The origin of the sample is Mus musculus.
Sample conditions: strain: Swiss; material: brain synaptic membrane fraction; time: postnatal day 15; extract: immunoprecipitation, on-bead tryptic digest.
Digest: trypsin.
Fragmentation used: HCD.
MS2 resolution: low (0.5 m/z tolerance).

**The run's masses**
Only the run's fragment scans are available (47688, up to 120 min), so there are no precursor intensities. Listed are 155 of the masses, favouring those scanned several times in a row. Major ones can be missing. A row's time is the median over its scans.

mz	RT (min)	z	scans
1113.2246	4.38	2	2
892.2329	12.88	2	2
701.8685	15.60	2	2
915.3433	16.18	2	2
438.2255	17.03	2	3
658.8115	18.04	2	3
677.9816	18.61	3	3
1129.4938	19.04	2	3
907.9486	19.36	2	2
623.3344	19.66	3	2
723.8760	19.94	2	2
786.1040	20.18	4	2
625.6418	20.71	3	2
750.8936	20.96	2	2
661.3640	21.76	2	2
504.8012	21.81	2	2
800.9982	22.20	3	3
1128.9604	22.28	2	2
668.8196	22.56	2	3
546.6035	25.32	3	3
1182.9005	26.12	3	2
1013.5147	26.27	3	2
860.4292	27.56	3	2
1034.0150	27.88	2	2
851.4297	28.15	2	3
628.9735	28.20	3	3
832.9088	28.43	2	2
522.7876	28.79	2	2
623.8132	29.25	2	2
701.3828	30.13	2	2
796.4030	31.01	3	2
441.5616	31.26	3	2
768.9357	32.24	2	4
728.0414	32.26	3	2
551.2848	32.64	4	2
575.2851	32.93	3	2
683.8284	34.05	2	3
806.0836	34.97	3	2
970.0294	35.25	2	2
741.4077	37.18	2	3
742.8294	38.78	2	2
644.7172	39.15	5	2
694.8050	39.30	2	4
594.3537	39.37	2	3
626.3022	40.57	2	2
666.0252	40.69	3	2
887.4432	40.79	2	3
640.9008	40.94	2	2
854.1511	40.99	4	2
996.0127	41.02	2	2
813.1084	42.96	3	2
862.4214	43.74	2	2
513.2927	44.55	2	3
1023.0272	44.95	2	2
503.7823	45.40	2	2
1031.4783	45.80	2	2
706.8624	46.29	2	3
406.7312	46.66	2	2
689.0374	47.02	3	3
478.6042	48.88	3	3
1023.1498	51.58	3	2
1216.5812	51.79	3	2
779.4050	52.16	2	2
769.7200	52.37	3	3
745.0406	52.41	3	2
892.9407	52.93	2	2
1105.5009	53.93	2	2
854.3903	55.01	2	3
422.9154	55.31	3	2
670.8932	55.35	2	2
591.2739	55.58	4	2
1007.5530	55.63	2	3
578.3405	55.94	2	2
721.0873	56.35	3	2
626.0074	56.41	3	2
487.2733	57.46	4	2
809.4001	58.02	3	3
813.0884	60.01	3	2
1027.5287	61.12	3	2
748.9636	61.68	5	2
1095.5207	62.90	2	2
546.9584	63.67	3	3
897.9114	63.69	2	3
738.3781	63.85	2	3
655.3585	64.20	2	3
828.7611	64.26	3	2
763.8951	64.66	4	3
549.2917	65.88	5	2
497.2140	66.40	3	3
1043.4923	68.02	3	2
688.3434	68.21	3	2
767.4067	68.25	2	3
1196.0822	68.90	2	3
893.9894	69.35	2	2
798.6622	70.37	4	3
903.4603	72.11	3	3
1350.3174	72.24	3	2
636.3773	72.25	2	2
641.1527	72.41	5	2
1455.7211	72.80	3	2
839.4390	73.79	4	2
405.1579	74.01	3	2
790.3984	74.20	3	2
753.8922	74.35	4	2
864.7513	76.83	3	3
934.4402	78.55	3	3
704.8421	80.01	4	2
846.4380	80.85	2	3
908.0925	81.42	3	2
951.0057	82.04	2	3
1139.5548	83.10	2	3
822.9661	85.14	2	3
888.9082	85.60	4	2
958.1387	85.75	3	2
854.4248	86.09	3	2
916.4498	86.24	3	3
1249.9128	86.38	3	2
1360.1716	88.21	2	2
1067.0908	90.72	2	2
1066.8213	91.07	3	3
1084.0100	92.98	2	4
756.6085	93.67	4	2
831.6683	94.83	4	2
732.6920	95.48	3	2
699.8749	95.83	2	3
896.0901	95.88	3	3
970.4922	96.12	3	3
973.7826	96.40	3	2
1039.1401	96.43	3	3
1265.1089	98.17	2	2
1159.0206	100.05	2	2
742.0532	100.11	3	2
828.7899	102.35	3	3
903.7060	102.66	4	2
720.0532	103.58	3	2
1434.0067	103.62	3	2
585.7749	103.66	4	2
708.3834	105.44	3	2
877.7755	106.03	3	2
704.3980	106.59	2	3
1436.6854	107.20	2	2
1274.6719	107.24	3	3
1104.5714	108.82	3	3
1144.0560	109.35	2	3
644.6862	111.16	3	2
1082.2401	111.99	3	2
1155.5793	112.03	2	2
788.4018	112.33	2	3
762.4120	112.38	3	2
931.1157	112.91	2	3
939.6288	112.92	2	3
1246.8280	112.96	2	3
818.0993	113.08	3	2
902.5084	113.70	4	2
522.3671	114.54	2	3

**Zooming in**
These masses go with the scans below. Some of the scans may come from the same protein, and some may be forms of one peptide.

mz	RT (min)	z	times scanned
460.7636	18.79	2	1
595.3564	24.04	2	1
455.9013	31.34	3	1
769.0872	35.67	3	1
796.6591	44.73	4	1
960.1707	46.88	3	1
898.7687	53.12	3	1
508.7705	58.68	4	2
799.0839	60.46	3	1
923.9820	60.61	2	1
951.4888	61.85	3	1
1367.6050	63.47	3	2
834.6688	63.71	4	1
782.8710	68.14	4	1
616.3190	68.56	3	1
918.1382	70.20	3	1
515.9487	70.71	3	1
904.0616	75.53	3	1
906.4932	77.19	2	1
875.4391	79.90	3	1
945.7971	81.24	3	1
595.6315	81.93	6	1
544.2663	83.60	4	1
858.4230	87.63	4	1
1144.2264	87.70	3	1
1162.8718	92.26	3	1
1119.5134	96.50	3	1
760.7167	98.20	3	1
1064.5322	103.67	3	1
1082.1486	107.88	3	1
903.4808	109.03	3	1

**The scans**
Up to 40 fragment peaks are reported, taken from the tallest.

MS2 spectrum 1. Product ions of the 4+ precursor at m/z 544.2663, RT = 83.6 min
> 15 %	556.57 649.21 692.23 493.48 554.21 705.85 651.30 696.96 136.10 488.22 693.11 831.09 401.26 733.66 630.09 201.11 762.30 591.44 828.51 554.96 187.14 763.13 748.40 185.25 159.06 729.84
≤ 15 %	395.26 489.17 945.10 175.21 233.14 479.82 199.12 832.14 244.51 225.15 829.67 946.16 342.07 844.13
Marked peaks: {"175.21": "y1 +R", "401.26": "y3 +PE", "201.11": "y3^2", "488.22": "y4 +S", "651.30": "y5 +Y", "945.10": "y17^2", "187.14": "b2 +VS", "649.21": "b6", "705.85": "b14^2", "762.30": "b15^2 +L", "844.13": "b16^2 +Y", "696.96": "b14-H2O^2", "159.06": "a2", "136.10": "imm(Y)", "489.17": "y4 isotope"}
Sequence: VSVVEPGNFIAATSLYSPER, carrying a calcium ion in place of two protons (+37.947 Da) at an undetermined site [toss-up, 40%]
From: D-beta-hydroxybutyrate dehydrogenase, mitochondrial (Bdh1, Q80XN0), if the peptide is right

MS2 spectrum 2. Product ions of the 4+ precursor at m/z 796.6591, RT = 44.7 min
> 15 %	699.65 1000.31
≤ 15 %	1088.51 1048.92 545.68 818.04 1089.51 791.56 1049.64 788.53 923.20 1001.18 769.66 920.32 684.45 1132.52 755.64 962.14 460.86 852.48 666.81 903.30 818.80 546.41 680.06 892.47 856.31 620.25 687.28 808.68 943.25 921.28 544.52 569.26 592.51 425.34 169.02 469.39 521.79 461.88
Marked peaks: {"856.31": "y9", "769.66": "y17^2", "818.04": "y18^2 +P", "545.68": "y18^3", "923.20": "y20^2 +PL", "1000.31": "y22^2 +PG", "1048.92": "y23^2 +P", "699.65": "y23^3", "1132.52": "y25^2 +PA", "755.64": "y25^3", "920.32": "b9", "460.86": "b9^2", "1088.51": "b11 +PA", "892.47": "a9", "921.28": "b9 isotope", "1089.51": "b11 isotope"}
Sequence: HYPAPEGPAPAPPGPLPPAPNSGTGPSGVAGGRR [very likely, 90%]
From: IQ motif and SEC7 domain-containing protein 2 (Iqsec2, Q5DU25)

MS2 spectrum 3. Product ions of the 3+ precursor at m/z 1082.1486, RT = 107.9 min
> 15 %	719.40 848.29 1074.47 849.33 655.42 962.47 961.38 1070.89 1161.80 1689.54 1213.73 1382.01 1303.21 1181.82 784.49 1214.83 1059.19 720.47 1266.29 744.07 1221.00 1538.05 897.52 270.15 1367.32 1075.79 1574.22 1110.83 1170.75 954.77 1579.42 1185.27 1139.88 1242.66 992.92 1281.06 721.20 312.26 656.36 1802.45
Marked peaks: {"719.40": "y6", "848.29": "y7 +E", "961.38": "y8 +L", "1074.47": "y9 +L", "1161.80": "y10 +S", "1213.73": "b10", "1303.21": "b23-H2O^2", "720.47": "y6 isotope", "1214.83": "b10 isotope"}
Sequence: TQQFFDEMADPDLLEESSSLLEPNEM[Oxidation]GR [toss-up, 60%]
From: a variant or close relative of V-type proton ATPase 116 kDa subunit a 1 (Atp6v0a1, Q9Z1G4), if the peptide is right

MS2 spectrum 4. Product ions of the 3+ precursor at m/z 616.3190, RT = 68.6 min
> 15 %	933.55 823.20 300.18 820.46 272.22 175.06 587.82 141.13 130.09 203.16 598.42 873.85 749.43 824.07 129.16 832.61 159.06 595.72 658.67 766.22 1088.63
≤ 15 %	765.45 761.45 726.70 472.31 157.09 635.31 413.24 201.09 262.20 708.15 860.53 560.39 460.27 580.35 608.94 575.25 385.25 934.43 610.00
Marked peaks: {"262.20": "y2 +DK", "460.27": "y4 +VV", "575.25": "y5 +D", "761.45": "y6 +W", "860.53": "y7 +V", "1088.63": "y9 +VE", "608.94": "y10^2 +K", "658.67": "y11^2 +V", "708.15": "y12^2 +V", "765.45": "y13^2 +D", "823.20": "y14^2 +D", "873.85": "y15^2 +T", "203.16": "b2 +TT", "129.16": "y1-H2O", "130.09": "y1-NH3", "300.18": "b3-H2O", "175.06": "a2", "159.06": "imm(W)"}
Sequence: TTDDVVKVEVWDVVDK [near certain, 99%]
From: Rab-like protein 6 (Rabl6, Q5U3K5)

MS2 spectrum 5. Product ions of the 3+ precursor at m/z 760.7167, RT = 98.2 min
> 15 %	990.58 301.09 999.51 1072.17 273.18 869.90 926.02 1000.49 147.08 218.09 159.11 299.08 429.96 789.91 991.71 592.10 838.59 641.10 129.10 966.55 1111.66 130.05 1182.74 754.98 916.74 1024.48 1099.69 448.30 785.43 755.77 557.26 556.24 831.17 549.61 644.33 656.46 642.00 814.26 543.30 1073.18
Marked peaks: {"147.08": "y1 +K", "218.09": "y2 +A", "448.30": "y4 +VM", "838.59": "y7 +FKD", "1024.48": "y8 +W", "1111.66": "y9 +S", "556.24": "y9^2", "1182.74": "y10 +A", "592.10": "y10^2", "641.10": "y11^2 +V", "869.90": "y15^2", "926.02": "y16^2 +I", "990.58": "y17^2 +E", "1072.17": "y18^2 +Y", "301.09": "b2 +HY", "543.30": "b4 +EI", "656.46": "b5 +L", "785.43": "b6 +E", "999.51": "b8 +VD", "549.61": "b9^2 +V", "966.55": "b16^2", "129.10": "y1-H2O", "273.18": "a2", "754.98": "prec-H2O^3", "159.11": "imm(W)", "1000.49": "b8 isotope"}
Sequence: HYEILEVDVASWFKDVMAK [near certain, 99%]
From: Dual specificity mitogen-activated protein kinase kinase 7 (Map2k7, Q8CE90)

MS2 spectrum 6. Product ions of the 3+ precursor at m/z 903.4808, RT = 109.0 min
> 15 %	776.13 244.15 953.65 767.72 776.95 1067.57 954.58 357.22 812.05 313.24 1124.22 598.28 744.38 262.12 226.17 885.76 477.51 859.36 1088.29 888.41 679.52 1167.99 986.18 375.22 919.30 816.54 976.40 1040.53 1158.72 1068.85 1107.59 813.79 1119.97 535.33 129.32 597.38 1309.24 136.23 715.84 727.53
Marked peaks: {"244.15": "y2 +PK", "357.22": "y3 +L", "953.65": "y9", "477.51": "y9^2", "1067.57": "y10 +N", "727.53": "y14^2", "776.13": "y15^2 +P", "262.12": "b2 +NF", "375.22": "b3 +L", "744.38": "b6 +QQL", "1119.97": "b21^2", "226.17": "y2-H2O", "1107.59": "y11-NH3", "1158.72": "b10 or y22-H2O^2", "954.58": "y9 isotope"}
Sequence: NFLQQLLETAPQSNGNPSADLLLPK [very likely, 90%]
From: Centrobin (Cntrob, Q8CB62)

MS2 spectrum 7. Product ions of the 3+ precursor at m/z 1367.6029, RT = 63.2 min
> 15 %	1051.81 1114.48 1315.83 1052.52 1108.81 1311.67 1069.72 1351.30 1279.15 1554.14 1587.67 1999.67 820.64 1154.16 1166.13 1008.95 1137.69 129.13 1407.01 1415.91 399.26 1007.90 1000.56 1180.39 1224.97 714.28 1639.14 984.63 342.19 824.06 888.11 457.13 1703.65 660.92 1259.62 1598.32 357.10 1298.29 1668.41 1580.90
Marked peaks: {"824.06": "y14^2", "1703.65": "y15 +G", "888.11": "y16^2 +A", "1051.81": "y19^2 +PMV", "1108.81": "y20^2 +N[Deamidated]", "1137.69": "y21^2 +G", "1166.13": "y22^2 +G", "1351.30": "y26^2", "1668.41": "y32^2", "1315.83": "y38^3", "1999.67": "b21", "1000.56": "b21^2", "1114.48": "b23^2 +PM", "1587.67": "b32^2", "129.13": "a2 or y1-H2O"}
Sequence: VGAKGPQQDSDSDDGEALGGN[Deamidated]PMVAGFQDDVDIEDQTHGK [likely, 65%]
From: Rab-like protein 6 (Rabl6, Q5U3K5), if the peptide is right

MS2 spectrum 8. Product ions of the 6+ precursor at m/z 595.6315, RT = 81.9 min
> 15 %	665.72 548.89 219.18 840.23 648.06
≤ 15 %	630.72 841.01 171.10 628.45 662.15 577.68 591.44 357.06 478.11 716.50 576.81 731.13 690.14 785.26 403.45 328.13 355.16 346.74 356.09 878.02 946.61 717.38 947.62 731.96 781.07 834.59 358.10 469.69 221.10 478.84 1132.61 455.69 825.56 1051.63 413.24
Marked peaks: {"455.69": "y8^2", "591.44": "y10^2 +DR", "648.06": "y11^2 +L", "781.07": "y13^2 +EH", "840.23": "y21^3", "878.02": "y22^3 +L", "825.56": "b7", "413.24": "b7^2", "469.69": "b8^2 +I", "1051.63": "b9 +L", "219.18": "a2"}
Sequence: DMGEHRVILPDDVRDFIEHLDRPPGSSYFR [very likely, 90%]
From: Rab-like protein 6 (Rabl6, Q5U3K5)

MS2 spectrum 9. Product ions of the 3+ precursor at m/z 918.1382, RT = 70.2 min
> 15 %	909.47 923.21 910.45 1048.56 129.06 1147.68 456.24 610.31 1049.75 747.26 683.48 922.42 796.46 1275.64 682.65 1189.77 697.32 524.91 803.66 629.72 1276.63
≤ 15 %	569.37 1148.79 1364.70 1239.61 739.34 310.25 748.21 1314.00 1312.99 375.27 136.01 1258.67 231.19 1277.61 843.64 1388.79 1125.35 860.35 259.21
Marked peaks: {"310.25": "y2 +YK", "610.31": "y4 +WN", "747.26": "y5 +H", "860.35": "y6 +I", "1048.56": "y8 +TS", "524.91": "y8^2", "1147.68": "y9 +V", "1275.64": "y10 +Q", "1388.79": "y11 +I", "922.42": "y15^2", "1125.35": "y18^2 +EYI", "1189.77": "y19^2 +E", "1239.61": "y20^2 +V", "1312.99": "y21^2 +F", "375.27": "b3 +KFV", "796.46": "b6 +EEY", "909.47": "b7 +I", "1364.70": "b11", "739.34": "b12^2 +I", "803.66": "b13^2 +Q", "129.06": "y1-H2O", "1258.67": "y10-NH3", "259.21": "b2-NH3", "136.01": "imm(Y)", "748.21": "y5 isotope", "910.45": "b7 isotope", "1049.75": "y8 isotope", "1148.79": "y9 isotope", "1276.63": "y10 isotope"}
Sequence: KFVEEYIPTQEIQVTSIHWNYK [near certain, 99%]
From: Rab-like protein 6 (Rabl6, Q5U3K5)

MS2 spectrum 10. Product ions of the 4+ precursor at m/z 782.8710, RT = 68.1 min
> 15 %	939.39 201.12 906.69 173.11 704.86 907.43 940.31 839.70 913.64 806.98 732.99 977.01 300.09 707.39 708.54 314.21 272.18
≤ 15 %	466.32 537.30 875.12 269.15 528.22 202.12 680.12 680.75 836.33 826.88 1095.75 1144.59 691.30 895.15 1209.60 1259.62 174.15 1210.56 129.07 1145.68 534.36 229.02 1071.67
Marked peaks: {"272.18": "y2 +PR", "466.32": "y4 +GH", "537.30": "y5 +A", "269.15": "y5^2", "707.39": "y7 +GL", "836.33": "y8 +E", "907.43": "y9 +A", "691.30": "y13^2", "528.22": "y15^3 +LS", "875.12": "y16^2 +S[Phospho]", "1144.59": "y21^2", "839.70": "y23^3 +PM", "977.01": "y27^3", "201.12": "b2 +SL", "314.21": "b3 +L", "1209.60": "y23-H3PO4^2", "173.11": "a2", "806.98": "y23-H3PO4^3 or y22^3", "906.69": "y25^3 or y26-H3PO4^3", "939.39": "y26^3 or y18-H3PO4^2", "1095.75": "y21-H3PO4^2 or y20^2"}
Sequence: SLLPSDPMPSKNIS[Phospho]LSSEEEAEGLAGHPR [toss-up, 45%] or SLLPSDPMPSKNISLS[Phospho]SEEEAEGLAGHPR [long shot, 30%] or SLLPSDPMPSKNISLSS[Phospho]EEEAEGLAGHPR [long shot, 10%] or SLLPSDPMPS[Phospho]KNISLSSEEEAEGLAGHPR [long shot, 5%]
From: Rab-like protein 6 (Rabl6, Q5U3K5)

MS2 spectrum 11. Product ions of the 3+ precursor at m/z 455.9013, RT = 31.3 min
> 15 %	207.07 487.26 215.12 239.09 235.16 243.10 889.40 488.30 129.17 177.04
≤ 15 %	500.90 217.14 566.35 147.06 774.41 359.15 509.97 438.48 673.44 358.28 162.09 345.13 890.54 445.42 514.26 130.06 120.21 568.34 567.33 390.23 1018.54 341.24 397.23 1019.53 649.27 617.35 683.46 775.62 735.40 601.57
Marked peaks: {"147.06": "y1 +K", "390.23": "y3 +KD", "487.26": "y4 +P", "673.44": "y6 +SV", "774.41": "y7 +T", "889.40": "y8 +D", "445.42": "y8^2", "1018.54": "y9 +E", "509.97": "y9^2", "566.35": "y10^2 +L", "235.16": "b2 +SF", "239.09": "b4^2 +LE", "129.17": "y1-H2O", "568.34": "y5-H2O", "500.90": "y9-H2O^2", "217.14": "b2-H2O", "207.07": "a2", "120.21": "imm(F)", "488.30": "y4 isotope", "890.54": "y8 isotope"}
Sequence: SFLEDTSVPKDK [near certain, 99%]
From: Rab-like protein 6 (Rabl6, Q5U3K5)

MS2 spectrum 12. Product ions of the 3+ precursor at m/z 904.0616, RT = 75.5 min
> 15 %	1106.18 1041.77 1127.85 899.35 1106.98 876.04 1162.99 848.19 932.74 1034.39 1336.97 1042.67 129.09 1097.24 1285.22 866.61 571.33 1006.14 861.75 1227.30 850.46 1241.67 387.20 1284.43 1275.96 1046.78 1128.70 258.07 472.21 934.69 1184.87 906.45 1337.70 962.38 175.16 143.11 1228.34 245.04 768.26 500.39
Marked peaks: {"876.04": "y18^2", "932.74": "y19^2 +L", "1006.14": "y20^2 +F", "1041.77": "y21^2 +A", "1106.18": "y22^2 +E", "1162.99": "y23^2 +L", "1227.30": "y24^2 +E", "1284.43": "y25^2 +D", "143.11": "b2 +AA", "258.07": "b3 +D", "387.20": "b4 +E", "500.39": "b5 +L", "1337.70": "y12-NH3", "472.21": "a5", "1275.96": "y25-H2O^2 or y25-NH3^2"}
Sequence: AADELEAFLGGGAPGSRHPGGGDYEEL + a calcium ion in place of two protons (+37.947 Da) (site open) [toss-up, 40%]
From: Rab-like protein 6 (Rabl6, Q5U3K5), if the peptide is right

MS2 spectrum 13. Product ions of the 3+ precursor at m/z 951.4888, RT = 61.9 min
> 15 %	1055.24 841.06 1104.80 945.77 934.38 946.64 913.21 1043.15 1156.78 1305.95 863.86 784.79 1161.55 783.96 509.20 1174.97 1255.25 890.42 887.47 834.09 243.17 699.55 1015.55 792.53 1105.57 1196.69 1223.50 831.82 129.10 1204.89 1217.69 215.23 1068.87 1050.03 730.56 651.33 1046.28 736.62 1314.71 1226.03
Marked peaks: {"792.53": "y15^2", "841.06": "y16^2 +P", "934.38": "y17^2 +W", "1055.24": "y19^2 +NQ", "1104.80": "y20^2 +V", "1161.55": "y21^2 +L", "1204.89": "y22^2 +S", "1255.25": "y23^2 +T", "1305.95": "y24^2 +T", "243.17": "b2 +EL", "129.10": "y1-H2O", "1046.28": "y19-H2O^2", "215.23": "a2"}
Sequence: ELTTSLVNQWPSLSTLHRPEGASNSK [very likely, 90%]
From: RUN domain-containing protein 3A (Rundc3a, O08576)

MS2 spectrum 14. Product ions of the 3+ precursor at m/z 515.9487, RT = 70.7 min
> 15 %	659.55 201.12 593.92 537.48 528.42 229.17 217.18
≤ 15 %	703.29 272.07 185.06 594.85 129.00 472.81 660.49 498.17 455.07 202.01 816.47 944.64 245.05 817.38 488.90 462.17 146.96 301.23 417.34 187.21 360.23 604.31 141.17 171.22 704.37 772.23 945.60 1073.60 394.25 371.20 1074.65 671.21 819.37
Marked peaks: {"703.29": "y6", "816.47": "y7 +L", "944.64": "y8 +Q", "472.81": "y8^2", "1073.60": "y9 +E", "537.48": "y9^2", "593.92": "y10^2 +I", "659.55": "y11^2 +M", "229.17": "b2 +DL", "360.23": "b3 +M", "528.42": "y9-H2O^2", "455.07": "b4-H2O", "201.12": "a2", "704.37": "y6 isotope", "945.60": "y8 isotope", "1074.65": "y9 isotope"}
Sequence: DLMIEQLDKTLAR [near certain, 99%]
From: Centrobin (Cntrob, Q8CB62)

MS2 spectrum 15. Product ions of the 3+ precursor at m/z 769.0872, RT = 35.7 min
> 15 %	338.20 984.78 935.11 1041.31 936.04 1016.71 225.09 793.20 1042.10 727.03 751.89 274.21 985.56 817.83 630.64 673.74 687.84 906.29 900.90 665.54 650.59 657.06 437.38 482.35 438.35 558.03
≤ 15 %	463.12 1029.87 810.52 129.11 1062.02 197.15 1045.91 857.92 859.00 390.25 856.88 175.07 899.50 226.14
Marked peaks: {"175.07": "y1 +R", "274.21": "y2 +V", "630.64": "y11^2", "793.20": "y14^2 +PVE", "856.88": "y15^2 +K", "935.11": "y17^2 +GV", "984.78": "y18^2 +V", "657.06": "y18^3", "1041.31": "y19^2 +L", "225.09": "b2 +SH", "338.20": "b3 +L", "437.38": "b4 +V", "1016.71": "b19^2", "197.15": "a2", "899.50": "y8-H2O or b9-H2O"}
Sequence: SHLVGVKPVEADRANMVVEVR [very likely, 90%]
From: Protein transport protein Sec16A (Sec16a, E9QAT4)

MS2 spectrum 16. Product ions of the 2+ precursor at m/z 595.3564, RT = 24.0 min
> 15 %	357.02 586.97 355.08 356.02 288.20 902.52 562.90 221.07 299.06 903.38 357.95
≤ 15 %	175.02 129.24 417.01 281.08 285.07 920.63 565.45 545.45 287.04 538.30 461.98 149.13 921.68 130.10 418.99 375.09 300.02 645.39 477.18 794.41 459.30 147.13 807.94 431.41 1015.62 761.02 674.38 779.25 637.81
Marked peaks: {"175.02": "y1 +R", "288.20": "y2 +I", "545.45": "y4 +KE", "674.38": "y5 +E", "920.63": "y7 +FV", "645.39": "b5", "902.52": "b7 +KE", "1015.62": "b8 +I", "417.01": "y3 or b3", "903.38": "b7 isotope", "921.68": "y7 isotope"}
Sequence: LRFVEKEIR [near certain, 99%]
From: V-type proton ATPase 116 kDa subunit a 1 (Atp6v0a1, Q9Z1G4)

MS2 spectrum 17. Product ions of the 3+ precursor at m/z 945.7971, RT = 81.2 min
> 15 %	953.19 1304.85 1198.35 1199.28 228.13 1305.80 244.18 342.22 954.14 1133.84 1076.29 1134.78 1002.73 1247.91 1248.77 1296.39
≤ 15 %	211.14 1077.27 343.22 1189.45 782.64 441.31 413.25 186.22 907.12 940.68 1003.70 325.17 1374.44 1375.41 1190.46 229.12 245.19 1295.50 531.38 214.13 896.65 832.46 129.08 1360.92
Marked peaks: {"244.18": "y2 +PK", "343.22": "y3 +V", "531.38": "y5 +TS", "782.64": "y14^2", "953.19": "y17^2 +PED", "1002.73": "y18^2 +V", "1076.29": "y19^2 +F", "1133.84": "y20^2 +D", "1198.35": "y21^2 +E", "1247.91": "y22^2 +V", "1304.85": "y23^2 +N", "228.13": "b2 +VQ", "342.22": "b3 +N", "441.31": "b4 +V", "832.46": "b7 +EDF", "129.08": "y1-H2O", "1295.50": "y23-H2O^2", "211.14": "b2-NH3", "325.17": "b3-NH3 or y3-H2O", "413.25": "y4-NH3 or a4", "907.12": "y24-H2O^3 or y24-NH3^3", "1296.39": "b23^2 or y23-NH3^2"}
Sequence: VQNVEDFVPEDGLDRSFLEDTSVPK [very likely, 90%]
From: Rab-like protein 6 (Rabl6, Q5U3K5)

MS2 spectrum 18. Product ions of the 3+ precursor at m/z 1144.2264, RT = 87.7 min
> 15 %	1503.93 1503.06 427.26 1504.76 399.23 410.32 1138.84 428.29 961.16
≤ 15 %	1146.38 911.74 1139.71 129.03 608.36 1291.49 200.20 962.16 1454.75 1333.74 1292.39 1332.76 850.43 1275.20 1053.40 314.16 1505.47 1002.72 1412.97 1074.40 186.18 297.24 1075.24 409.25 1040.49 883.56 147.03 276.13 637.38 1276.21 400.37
Marked peaks: {"147.03": "y1 +K", "276.13": "y2 +E", "608.36": "y5 +ANF", "850.43": "y7 +LE", "911.74": "y15^2", "961.16": "y16^2 +V", "1074.40": "y18^2 +PE", "1503.06": "y26^2", "200.20": "b2 +KA", "314.16": "b3 +N", "427.26": "b4 +I", "637.38": "b6 +PI", "883.56": "b8 +MD", "1291.49": "b23^2", "129.03": "y1-H2O", "297.24": "b3-NH3", "409.25": "b4-H2O", "410.32": "b4-NH3", "399.23": "a4", "428.29": "b4 isotope"}
Sequence: KANIPIMDTGENPEVPFPRDMIDLEANFEK [very likely, 90%]
From: V-type proton ATPase 116 kDa subunit a 1 (Atp6v0a1, Q9Z1G4)

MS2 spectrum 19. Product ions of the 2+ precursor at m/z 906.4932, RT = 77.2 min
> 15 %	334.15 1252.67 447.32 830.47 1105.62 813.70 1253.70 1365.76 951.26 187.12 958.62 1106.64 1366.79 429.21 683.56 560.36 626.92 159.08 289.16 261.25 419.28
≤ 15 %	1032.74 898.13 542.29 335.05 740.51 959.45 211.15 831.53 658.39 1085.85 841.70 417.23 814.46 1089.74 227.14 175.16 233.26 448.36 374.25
Marked peaks: {"175.16": "y1 +R", "289.16": "y2 +N", "417.23": "y3 +K", "658.39": "y5 +QL", "830.47": "y7 +GD", "958.62": "y8 +Q", "1105.62": "y9 +F", "1252.67": "y10 +F", "626.92": "y10^2", "1365.76": "y11 +I", "683.56": "y11^2", "813.70": "y13^2 +FI", "187.12": "b2 +SV", "334.15": "b3 +F", "447.32": "b4 +I", "560.36": "b5 +I", "429.21": "b4-H2O", "542.29": "b5-H2O", "159.08": "a2", "419.28": "a4", "448.36": "b4 isotope", "831.53": "y7 isotope", "959.45": "y8 isotope", "1106.64": "y9 isotope", "1253.70": "y10 isotope", "1366.79": "y11 isotope"}
Sequence: SVFIIFFQGDQLKNR [near certain, 99%]
From: V-type proton ATPase 116 kDa subunit a 1 (Atp6v0a1, Q9Z1G4)

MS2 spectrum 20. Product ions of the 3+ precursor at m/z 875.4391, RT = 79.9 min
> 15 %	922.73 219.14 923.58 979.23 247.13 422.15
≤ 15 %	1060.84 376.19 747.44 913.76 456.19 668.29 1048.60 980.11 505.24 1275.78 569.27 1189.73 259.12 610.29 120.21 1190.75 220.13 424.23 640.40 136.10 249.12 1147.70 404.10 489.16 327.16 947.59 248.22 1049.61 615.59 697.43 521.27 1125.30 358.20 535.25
Compared with scan 9, this peptide measures about 128.10 Da lighter. Shared peaks include scan 9's y4, y5, y8, y9, y10, y15^2, y18^2 and y19^2. Shifted by that mass: that scan's b3 to 247.13 (b2 here), b6 to 668.29 (b5 here).
Marked peaks: {"424.23": "y3 +NYK", "610.29": "y4 +W", "747.44": "y5 +H", "947.59": "y7 +SI", "1048.60": "y8 +T", "1147.70": "y9 +V", "1275.78": "y10 +Q", "922.73": "y15^2", "615.59": "y15^3", "979.23": "y16^2 +I", "1060.84": "y17^2 +Y", "1125.30": "y18^2 +E", "1189.73": "y19^2 +E", "247.13": "b2 +FV", "376.19": "b3 +E", "505.24": "b4 +E", "668.29": "b5 +Y", "358.20": "b3-H2O", "219.14": "a2", "640.40": "a5", "136.10": "imm(Y)", "1049.61": "y8 isotope"}
Sequence: FVEEYIPTQEIQVTSIHWNYK [near certain, 99%]
From: Rab-like protein 6 (Rabl6, Q5U3K5)

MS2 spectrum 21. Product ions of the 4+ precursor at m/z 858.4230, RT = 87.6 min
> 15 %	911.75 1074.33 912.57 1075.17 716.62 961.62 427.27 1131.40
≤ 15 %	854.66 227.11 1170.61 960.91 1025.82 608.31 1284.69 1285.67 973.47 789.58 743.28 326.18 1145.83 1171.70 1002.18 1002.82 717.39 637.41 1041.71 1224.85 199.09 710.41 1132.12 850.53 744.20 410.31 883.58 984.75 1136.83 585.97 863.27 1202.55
Same neutral mass as scan 18, in a different charge state and at about the same time. The peaks in common include that scan's b4, b6, b8, y5, y7, y15^2, y16^2 and y18^2.
Marked peaks: {"608.31": "y5", "850.53": "y7 +LE", "789.58": "y13^2", "911.75": "y15^2 +PF", "960.91": "y16^2 +V", "1025.82": "y17^2 +E", "1074.33": "y18^2 +P", "716.62": "y18^3", "1131.40": "y19^2 +N", "427.27": "b4", "637.41": "b6 +PI", "883.58": "b8 +MD", "984.75": "b9 +T", "1041.71": "b10 +G", "1170.61": "b11 +E", "585.97": "b11^2", "1284.69": "b12 +N", "410.31": "b4-NH3", "1171.70": "b11 isotope", "1285.67": "b12 isotope"}
Sequence: KANIPIMDTGENPEVPFPRDMIDLEANFEK [very likely, 90%]
From: V-type proton ATPase 116 kDa subunit a 1 (Atp6v0a1, Q9Z1G4)

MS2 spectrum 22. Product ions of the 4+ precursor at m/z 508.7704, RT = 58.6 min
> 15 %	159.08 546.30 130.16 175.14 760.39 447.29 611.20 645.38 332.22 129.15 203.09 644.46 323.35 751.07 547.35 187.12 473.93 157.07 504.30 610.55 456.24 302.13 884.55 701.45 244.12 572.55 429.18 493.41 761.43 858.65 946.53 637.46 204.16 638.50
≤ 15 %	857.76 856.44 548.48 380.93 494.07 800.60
Relative to scan 4, this peptide measures about 185.12 Da heavier. The peaks in common include scan 4's b2. Shifted by that mass, divided by the ion's charge: scan 4's y2 to 447.29 (y4 here), y4 to 645.38 (y6 here), y5 to 760.39 (y7 here), y6 to 946.53 (y8 here), y10^2 to 701.45 (y12^2 here).
Marked peaks: {"204.16": "y2 +GK", "332.22": "y3 +K", "447.29": "y4 +D", "546.30": "y5 +V", "645.38": "y6 +V", "323.35": "y6^2", "760.39": "y7 +D", "380.93": "y7^2", "946.53": "y8 +W", "473.93": "y8^2", "637.46": "y11^2 +VEV", "701.45": "y12^2 +K", "751.07": "y13^2 +V", "800.60": "y14^2 +V", "572.55": "y15^3 +D", "644.46": "y17^3 +TD", "203.09": "b2 +TT", "494.07": "b9^2", "129.15": "y1-H2O", "187.12": "y2-NH3", "175.14": "a2", "159.08": "imm(W)", "547.35": "y5 isotope", "761.43": "y7 isotope"}
Sequence: TTDDVVKVEVWDVVDKGK [near certain, 99%]
From: Rab-like protein 6 (Rabl6, Q5U3K5)

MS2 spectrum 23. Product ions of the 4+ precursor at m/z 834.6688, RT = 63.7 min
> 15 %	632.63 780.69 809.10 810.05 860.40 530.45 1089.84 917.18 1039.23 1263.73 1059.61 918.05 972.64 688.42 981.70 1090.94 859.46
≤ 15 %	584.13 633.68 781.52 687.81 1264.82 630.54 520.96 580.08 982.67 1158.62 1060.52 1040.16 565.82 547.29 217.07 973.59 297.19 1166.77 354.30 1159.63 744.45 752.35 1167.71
Marked peaks: {"547.29": "y5", "972.64": "y9", "1166.77": "y11 +PP", "584.13": "y11^2", "1263.73": "y12 +P", "632.63": "y12^2", "780.69": "y15^2 +PAQ", "520.96": "y15^3", "809.10": "y16^2 +G", "859.46": "y17^2 +T", "917.18": "y18^2 +D", "981.70": "y19^2 +E", "1039.23": "y20^2 +D", "1089.84": "y21^2 +T", "744.45": "b6", "1059.61": "b9 +LSD", "530.45": "b9^2", "1158.62": "b10 +V", "580.08": "b10^2", "630.54": "b11^2 +T", "752.35": "b13^2 +DE", "860.40": "b15^2 +DT", "217.07": "a2", "973.59": "y9 isotope", "1060.52": "b9 isotope", "1159.63": "b10 isotope", "1167.71": "y11 isotope", "1264.82": "y12 isotope"}
Sequence: FPVREDLSDVTDEDTGPAQPPPPSKLPGAFR [very likely, 90%]
From: Rab-like protein 6 (Rabl6, Q5U3K5)

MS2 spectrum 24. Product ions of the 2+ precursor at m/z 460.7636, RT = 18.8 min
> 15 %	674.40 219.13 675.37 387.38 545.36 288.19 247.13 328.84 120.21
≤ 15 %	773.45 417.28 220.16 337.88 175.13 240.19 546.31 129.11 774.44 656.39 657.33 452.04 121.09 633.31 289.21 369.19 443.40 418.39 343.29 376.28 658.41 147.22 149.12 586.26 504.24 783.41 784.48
Relative to scan 16, the neutral mass is about 269.19 Da lighter. Recurring here: that scan's y1, y2, y4 and y5. Moved by the same mass: scan 16's b5 to 376.28 (b3 here), b7 to 633.31 (b5 here).
Marked peaks: {"175.13": "y1 +R", "288.19": "y2 +I", "417.28": "y3 +E", "545.36": "y4 +K", "674.40": "y5 +E", "337.88": "y5^2", "773.45": "y6 +V", "387.38": "y6^2", "247.13": "b2 +FV", "376.28": "b3 +E", "504.24": "b4 +K", "633.31": "b5 +E", "656.39": "y5-H2O", "328.84": "y5-H2O^2", "219.13": "a2", "418.39": "y3 isotope", "546.31": "y4 isotope", "675.37": "y5 isotope", "774.44": "y6 isotope"}
Sequence: FVEKEIR [near certain, 99%]
From: V-type proton ATPase 116 kDa subunit a 1 (Atp6v0a1, Q9Z1G4)

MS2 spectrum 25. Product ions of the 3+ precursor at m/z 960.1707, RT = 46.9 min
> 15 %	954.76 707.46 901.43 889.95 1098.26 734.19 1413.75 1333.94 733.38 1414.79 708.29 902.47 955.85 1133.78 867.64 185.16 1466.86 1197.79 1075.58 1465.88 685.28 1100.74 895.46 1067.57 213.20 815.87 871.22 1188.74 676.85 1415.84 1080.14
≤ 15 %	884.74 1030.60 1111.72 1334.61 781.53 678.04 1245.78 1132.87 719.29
Marked peaks: {"1075.58": "y9", "1188.74": "y10 +L", "1245.78": "y11 +G", "1413.75": "y13 +PA", "707.46": "y13^2", "1333.94": "y25^2", "889.95": "y25^3", "213.20": "b2 +LV", "685.28": "b7", "676.85": "b13^2", "1465.88": "b14 +I", "733.38": "b14^2", "1132.87": "b22^2", "185.16": "a2", "1414.79": "y13 isotope"}
Sequence: LVGSEQAPGRDKNIPAGLQSMNQALQR [very likely, 90%]
From: Rab-like protein 6 (Rabl6, Q5U3K5)

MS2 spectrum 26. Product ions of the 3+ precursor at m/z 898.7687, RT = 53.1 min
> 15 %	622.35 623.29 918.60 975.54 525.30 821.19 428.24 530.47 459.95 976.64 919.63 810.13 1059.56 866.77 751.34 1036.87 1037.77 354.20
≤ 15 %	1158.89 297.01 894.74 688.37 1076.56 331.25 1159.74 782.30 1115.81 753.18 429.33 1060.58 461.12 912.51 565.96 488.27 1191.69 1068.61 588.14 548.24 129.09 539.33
Against scan 23, the neutral mass is about 641.36 Da lighter. Recurring here: scan 23's b9 and b9^2. Moved by the same mass, divided by the ion's charge: scan 23's y9 to 331.25 (y3 here), y11 to 525.30 (y5 here), y12 to 622.35 (y6 here), y15^2 to 459.95 (y9^2 here), y16^2 to 488.27 (y10^2 here).
Marked peaks: {"331.25": "y3 +PSK", "428.24": "y4 +P", "525.30": "y5 +P", "622.35": "y6 +P", "918.60": "y9 +PAQ", "459.95": "y9^2", "975.54": "y10 +G", "488.27": "y10^2", "1076.56": "y11 +T", "1191.69": "y12 +D", "1059.56": "b9", "530.47": "b9^2", "1036.87": "b19^2", "129.09": "y1-H2O", "810.13": "b14^2 or y16-NH3^2", "976.64": "y10 isotope", "1060.58": "b9 isotope"}
Sequence: FPVREDLSDVTDEDTGPAQPPPPSK [near certain, 99%]
From: Rab-like protein 6 (Rabl6, Q5U3K5)

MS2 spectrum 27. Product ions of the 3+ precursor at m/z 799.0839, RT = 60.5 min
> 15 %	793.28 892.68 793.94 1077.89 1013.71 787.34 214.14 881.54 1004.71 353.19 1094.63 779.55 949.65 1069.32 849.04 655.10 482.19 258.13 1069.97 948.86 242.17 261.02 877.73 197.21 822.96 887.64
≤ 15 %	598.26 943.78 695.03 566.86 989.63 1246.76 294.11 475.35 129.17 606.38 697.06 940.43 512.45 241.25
Marked peaks: {"294.11": "y2 +FK", "606.38": "y5 +LAQ", "989.63": "y9", "1246.76": "y11 +QE", "849.04": "y15^2", "892.68": "y16^2 +S", "948.86": "y17^2 +L", "1013.71": "y18^2 +E", "1077.89": "y19^2 +Q", "242.17": "b2 +QL", "129.17": "y1-H2O", "475.35": "y4-H2O", "353.19": "b3-NH3", "482.19": "b4-NH3", "695.03": "b12-H2O^2", "214.14": "a2", "793.28": "prec-H2O^3"}
Sequence: QLQELSGQHQQELAAQLAQFK [very likely, 90%]
From: Centrobin (Cntrob, Q8CB62)

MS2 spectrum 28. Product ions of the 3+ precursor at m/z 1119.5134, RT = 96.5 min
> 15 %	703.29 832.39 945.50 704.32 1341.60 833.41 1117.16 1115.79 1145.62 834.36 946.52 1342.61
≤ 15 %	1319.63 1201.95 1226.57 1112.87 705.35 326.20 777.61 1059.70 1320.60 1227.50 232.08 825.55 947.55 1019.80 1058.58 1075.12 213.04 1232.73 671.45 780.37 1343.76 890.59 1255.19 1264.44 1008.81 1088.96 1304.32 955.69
Marked peaks: {"232.08": "y2 +GR", "703.29": "y6", "832.39": "y7 +E", "945.50": "y8 +L", "1058.58": "y9 +L", "1145.62": "y10 +S", "1232.73": "y11 +S", "1319.63": "y12 +S", "1008.81": "y18^2", "1226.57": "b10", "1341.60": "b11 +D", "671.45": "b11^2", "777.61": "b13^2 +PD", "890.59": "b15^2 +LL", "1019.80": "b17^2 +EE", "780.37": "b6 or y14-H2O^2", "704.32": "y6 isotope", "833.41": "y7 isotope", "946.52": "y8 isotope", "1227.50": "b10 isotope", "1320.60": "y12 isotope", "1342.61": "b11 isotope"}
Sequence: KTQQFFDEMADPDLLEESSSLLEPNEMGR [near certain, 99%]
From: a variant or close relative of V-type proton ATPase 116 kDa subunit a 1 (Atp6v0a1, Q9Z1G4)

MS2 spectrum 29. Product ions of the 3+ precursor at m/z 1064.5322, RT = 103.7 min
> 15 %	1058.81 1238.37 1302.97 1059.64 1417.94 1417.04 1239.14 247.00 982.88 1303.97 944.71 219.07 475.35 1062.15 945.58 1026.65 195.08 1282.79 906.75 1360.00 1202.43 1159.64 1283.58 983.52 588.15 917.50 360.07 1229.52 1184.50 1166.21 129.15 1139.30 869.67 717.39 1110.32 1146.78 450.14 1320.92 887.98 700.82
Marked peaks: {"917.50": "y8", "1159.64": "y10 +EI", "700.82": "y12^2 +LK", "1202.43": "y20^2", "1238.37": "y21^2 +A", "906.75": "y23^3 +LE", "1417.04": "y24^2 +D", "982.88": "y25^3 +I", "247.00": "b2 +DM", "360.07": "b3 +I", "475.35": "b4 +D", "717.39": "b6 +LE", "129.15": "y1-H2O", "219.07": "a2", "588.15": "b5 or y5", "1229.52": "y21-NH3^2 or y21-H2O^2", "1302.97": "y22^2 or b22^2", "1058.81": "prec-H2O^3"}
Sequence: DMIDLEANFEKIENELKEINTNQEALK [very likely, 90%]
From: V-type proton ATPase 116 kDa subunit a 1 (Atp6v0a1, Q9Z1G4)

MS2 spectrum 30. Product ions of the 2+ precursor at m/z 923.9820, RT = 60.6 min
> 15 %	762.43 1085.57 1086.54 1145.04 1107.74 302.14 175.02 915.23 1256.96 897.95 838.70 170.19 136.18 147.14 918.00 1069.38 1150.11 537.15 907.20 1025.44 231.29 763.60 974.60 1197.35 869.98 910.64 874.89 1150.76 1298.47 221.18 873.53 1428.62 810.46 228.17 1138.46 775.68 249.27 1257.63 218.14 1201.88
Marked peaks: {"175.02": "y1 +R", "762.43": "y6", "974.60": "y8 +PD", "1201.88": "y10 +LN", "810.46": "y13^2 +FRD", "874.89": "y14^2 +Q", "228.17": "b2 +VQ", "873.53": "b7", "1085.57": "b9 +PD", "1298.47": "b11 +VN", "915.23": "prec-H2O^2", "763.60": "y6 isotope", "1086.54": "b9 isotope"}
Sequence: VQFRDLNPDVNVFQR [near certain, 99%]
From: V-type proton ATPase 116 kDa subunit a 1 (Atp6v0a1, Q9Z1G4)

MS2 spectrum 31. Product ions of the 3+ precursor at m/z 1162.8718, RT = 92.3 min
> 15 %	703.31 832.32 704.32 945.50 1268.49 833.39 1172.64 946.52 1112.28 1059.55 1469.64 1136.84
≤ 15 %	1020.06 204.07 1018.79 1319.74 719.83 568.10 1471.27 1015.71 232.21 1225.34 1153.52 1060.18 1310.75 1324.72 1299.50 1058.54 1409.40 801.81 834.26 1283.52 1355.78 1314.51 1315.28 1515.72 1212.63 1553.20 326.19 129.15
Marked peaks: {"232.21": "y2 +GR", "703.31": "y6", "832.32": "y7 +E", "945.50": "y8 +L", "1058.54": "y9 +L", "1319.74": "y12 +SSS", "1283.52": "b10", "1469.64": "b12 +AD", "1553.20": "b27-NH3^2 or b27-H2O^2", "704.32": "y6 isotope", "833.39": "y7 isotope", "946.52": "y8 isotope"}
Sequence: KTQQFFDEQMADPDLLEESSSLLEPNEMGR selected as M+2 [very likely, 90%]
From: a variant or close relative of V-type proton ATPase 116 kDa subunit a 1 (Atp6v0a1, Q9Z1G4)

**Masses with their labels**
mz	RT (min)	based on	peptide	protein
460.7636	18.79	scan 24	FVEKEIR	Atp6v0a1
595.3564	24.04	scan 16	LRFVEKEIR	Atp6v0a1
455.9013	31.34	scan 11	SFLEDTSVPKDK	Rabl6
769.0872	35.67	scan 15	SHLVGVKPVEADRANMVVEVR	Sec16a
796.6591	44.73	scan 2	HYPAPEGPAPAPPGPLPPAPNSGTGPSGVAGGRR	Iqsec2
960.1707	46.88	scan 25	LVGSEQAPGRDKNIPAGLQSMNQALQR	Rabl6
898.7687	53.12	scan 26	FPVREDLSDVTDEDTGPAQPPPPSK	Rabl6
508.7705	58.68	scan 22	TTDDVVKVEVWDVVDKGK	Rabl6
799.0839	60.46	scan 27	QLQELSGQHQQELAAQLAQFK	Cntrob
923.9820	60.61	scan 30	VQFRDLNPDVNVFQR	Atp6v0a1
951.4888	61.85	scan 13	ELTTSLVNQWPSLSTLHRPEGASNSK	Rundc3a
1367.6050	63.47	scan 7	VGAKGPQQDSDSDDGEALGGN[Deamidated]PMVAGFQDDVDIEDQTHGK (uncertain)	Rabl6, if the peptide is right
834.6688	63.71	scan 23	FPVREDLSDVTDEDTGPAQPPPPSKLPGAFR	Rabl6
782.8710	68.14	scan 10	SLLPSDPMPSKNIS[Phospho]LSSEEEAEGLAGHPR (site uncertain)	Rabl6
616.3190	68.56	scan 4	TTDDVVKVEVWDVVDK	Rabl6
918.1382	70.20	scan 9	KFVEEYIPTQEIQVTSIHWNYK	Rabl6
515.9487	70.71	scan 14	DLMIEQLDKTLAR	Cntrob
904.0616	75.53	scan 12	AADELEAFLGGGAPGSRHPGGGDYEEL with a calcium ion in place of two protons (+37.947 Da) (unlocalised) (only a guess)	Rabl6, if the peptide is right
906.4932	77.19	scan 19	SVFIIFFQGDQLKNR	Atp6v0a1
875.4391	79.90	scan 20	FVEEYIPTQEIQVTSIHWNYK	Rabl6
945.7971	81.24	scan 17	VQNVEDFVPEDGLDRSFLEDTSVPK	Rabl6
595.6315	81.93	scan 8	DMGEHRVILPDDVRDFIEHLDRPPGSSYFR	Rabl6
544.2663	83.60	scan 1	VSVVEPGNFIAATSLYSPER and a calcium ion in place of two protons (+37.947 Da), position not fixed by the fragments (only a guess)	Bdh1, if the peptide is right
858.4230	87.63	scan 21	KANIPIMDTGENPEVPFPRDMIDLEANFEK	Atp6v0a1
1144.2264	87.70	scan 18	KANIPIMDTGENPEVPFPRDMIDLEANFEK	Atp6v0a1
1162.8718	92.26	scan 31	KTQQFFDEQMADPDLLEESSSLLEPNEMGR selected as M+2	a variant or close relative of Atp6v0a1
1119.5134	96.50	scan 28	KTQQFFDEMADPDLLEESSSLLEPNEMGR	a variant or close relative of Atp6v0a1
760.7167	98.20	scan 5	HYEILEVDVASWFKDVMAK	Map2k7
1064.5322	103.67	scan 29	DMIDLEANFEKIENELKEINTNQEALK	Atp6v0a1
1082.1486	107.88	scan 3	TQQFFDEMADPDLLEESSSLLEPNEM[Oxidation]GR (uncertain)	a variant or close relative of Atp6v0a1, if the peptide is right
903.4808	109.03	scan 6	NFLQQLLETAPQSNGNPSADLLLPK	Cntrob

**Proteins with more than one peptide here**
- Scans 4, 8, 9, 10, 11, 17, 20, 22, 23, 25 and 26: 11 peptides of Rab-like protein 6 (Rabl6, Q5U3K5). These scans cover residues 8-34, 67-106, 179-208, 399-425, 467-495 and 587-617 of its 725 residues. Scans 7 and 12 may belong here too.
- Scans 6, 14 and 27: 3 peptides of Centrobin (Cntrob, Q8CB62). These scans cover residues 224-236, 479-499 and 703-727 of its 887 residues.
- Scans 16, 18, 19, 21, 24, 28, 29, 30 and 31: 8 peptides of V-type proton ATPase 116 kDa subunit a 1 (Atp6v0a1, Q9Z1G4) or of its close relatives. Scan 3 may belong here too.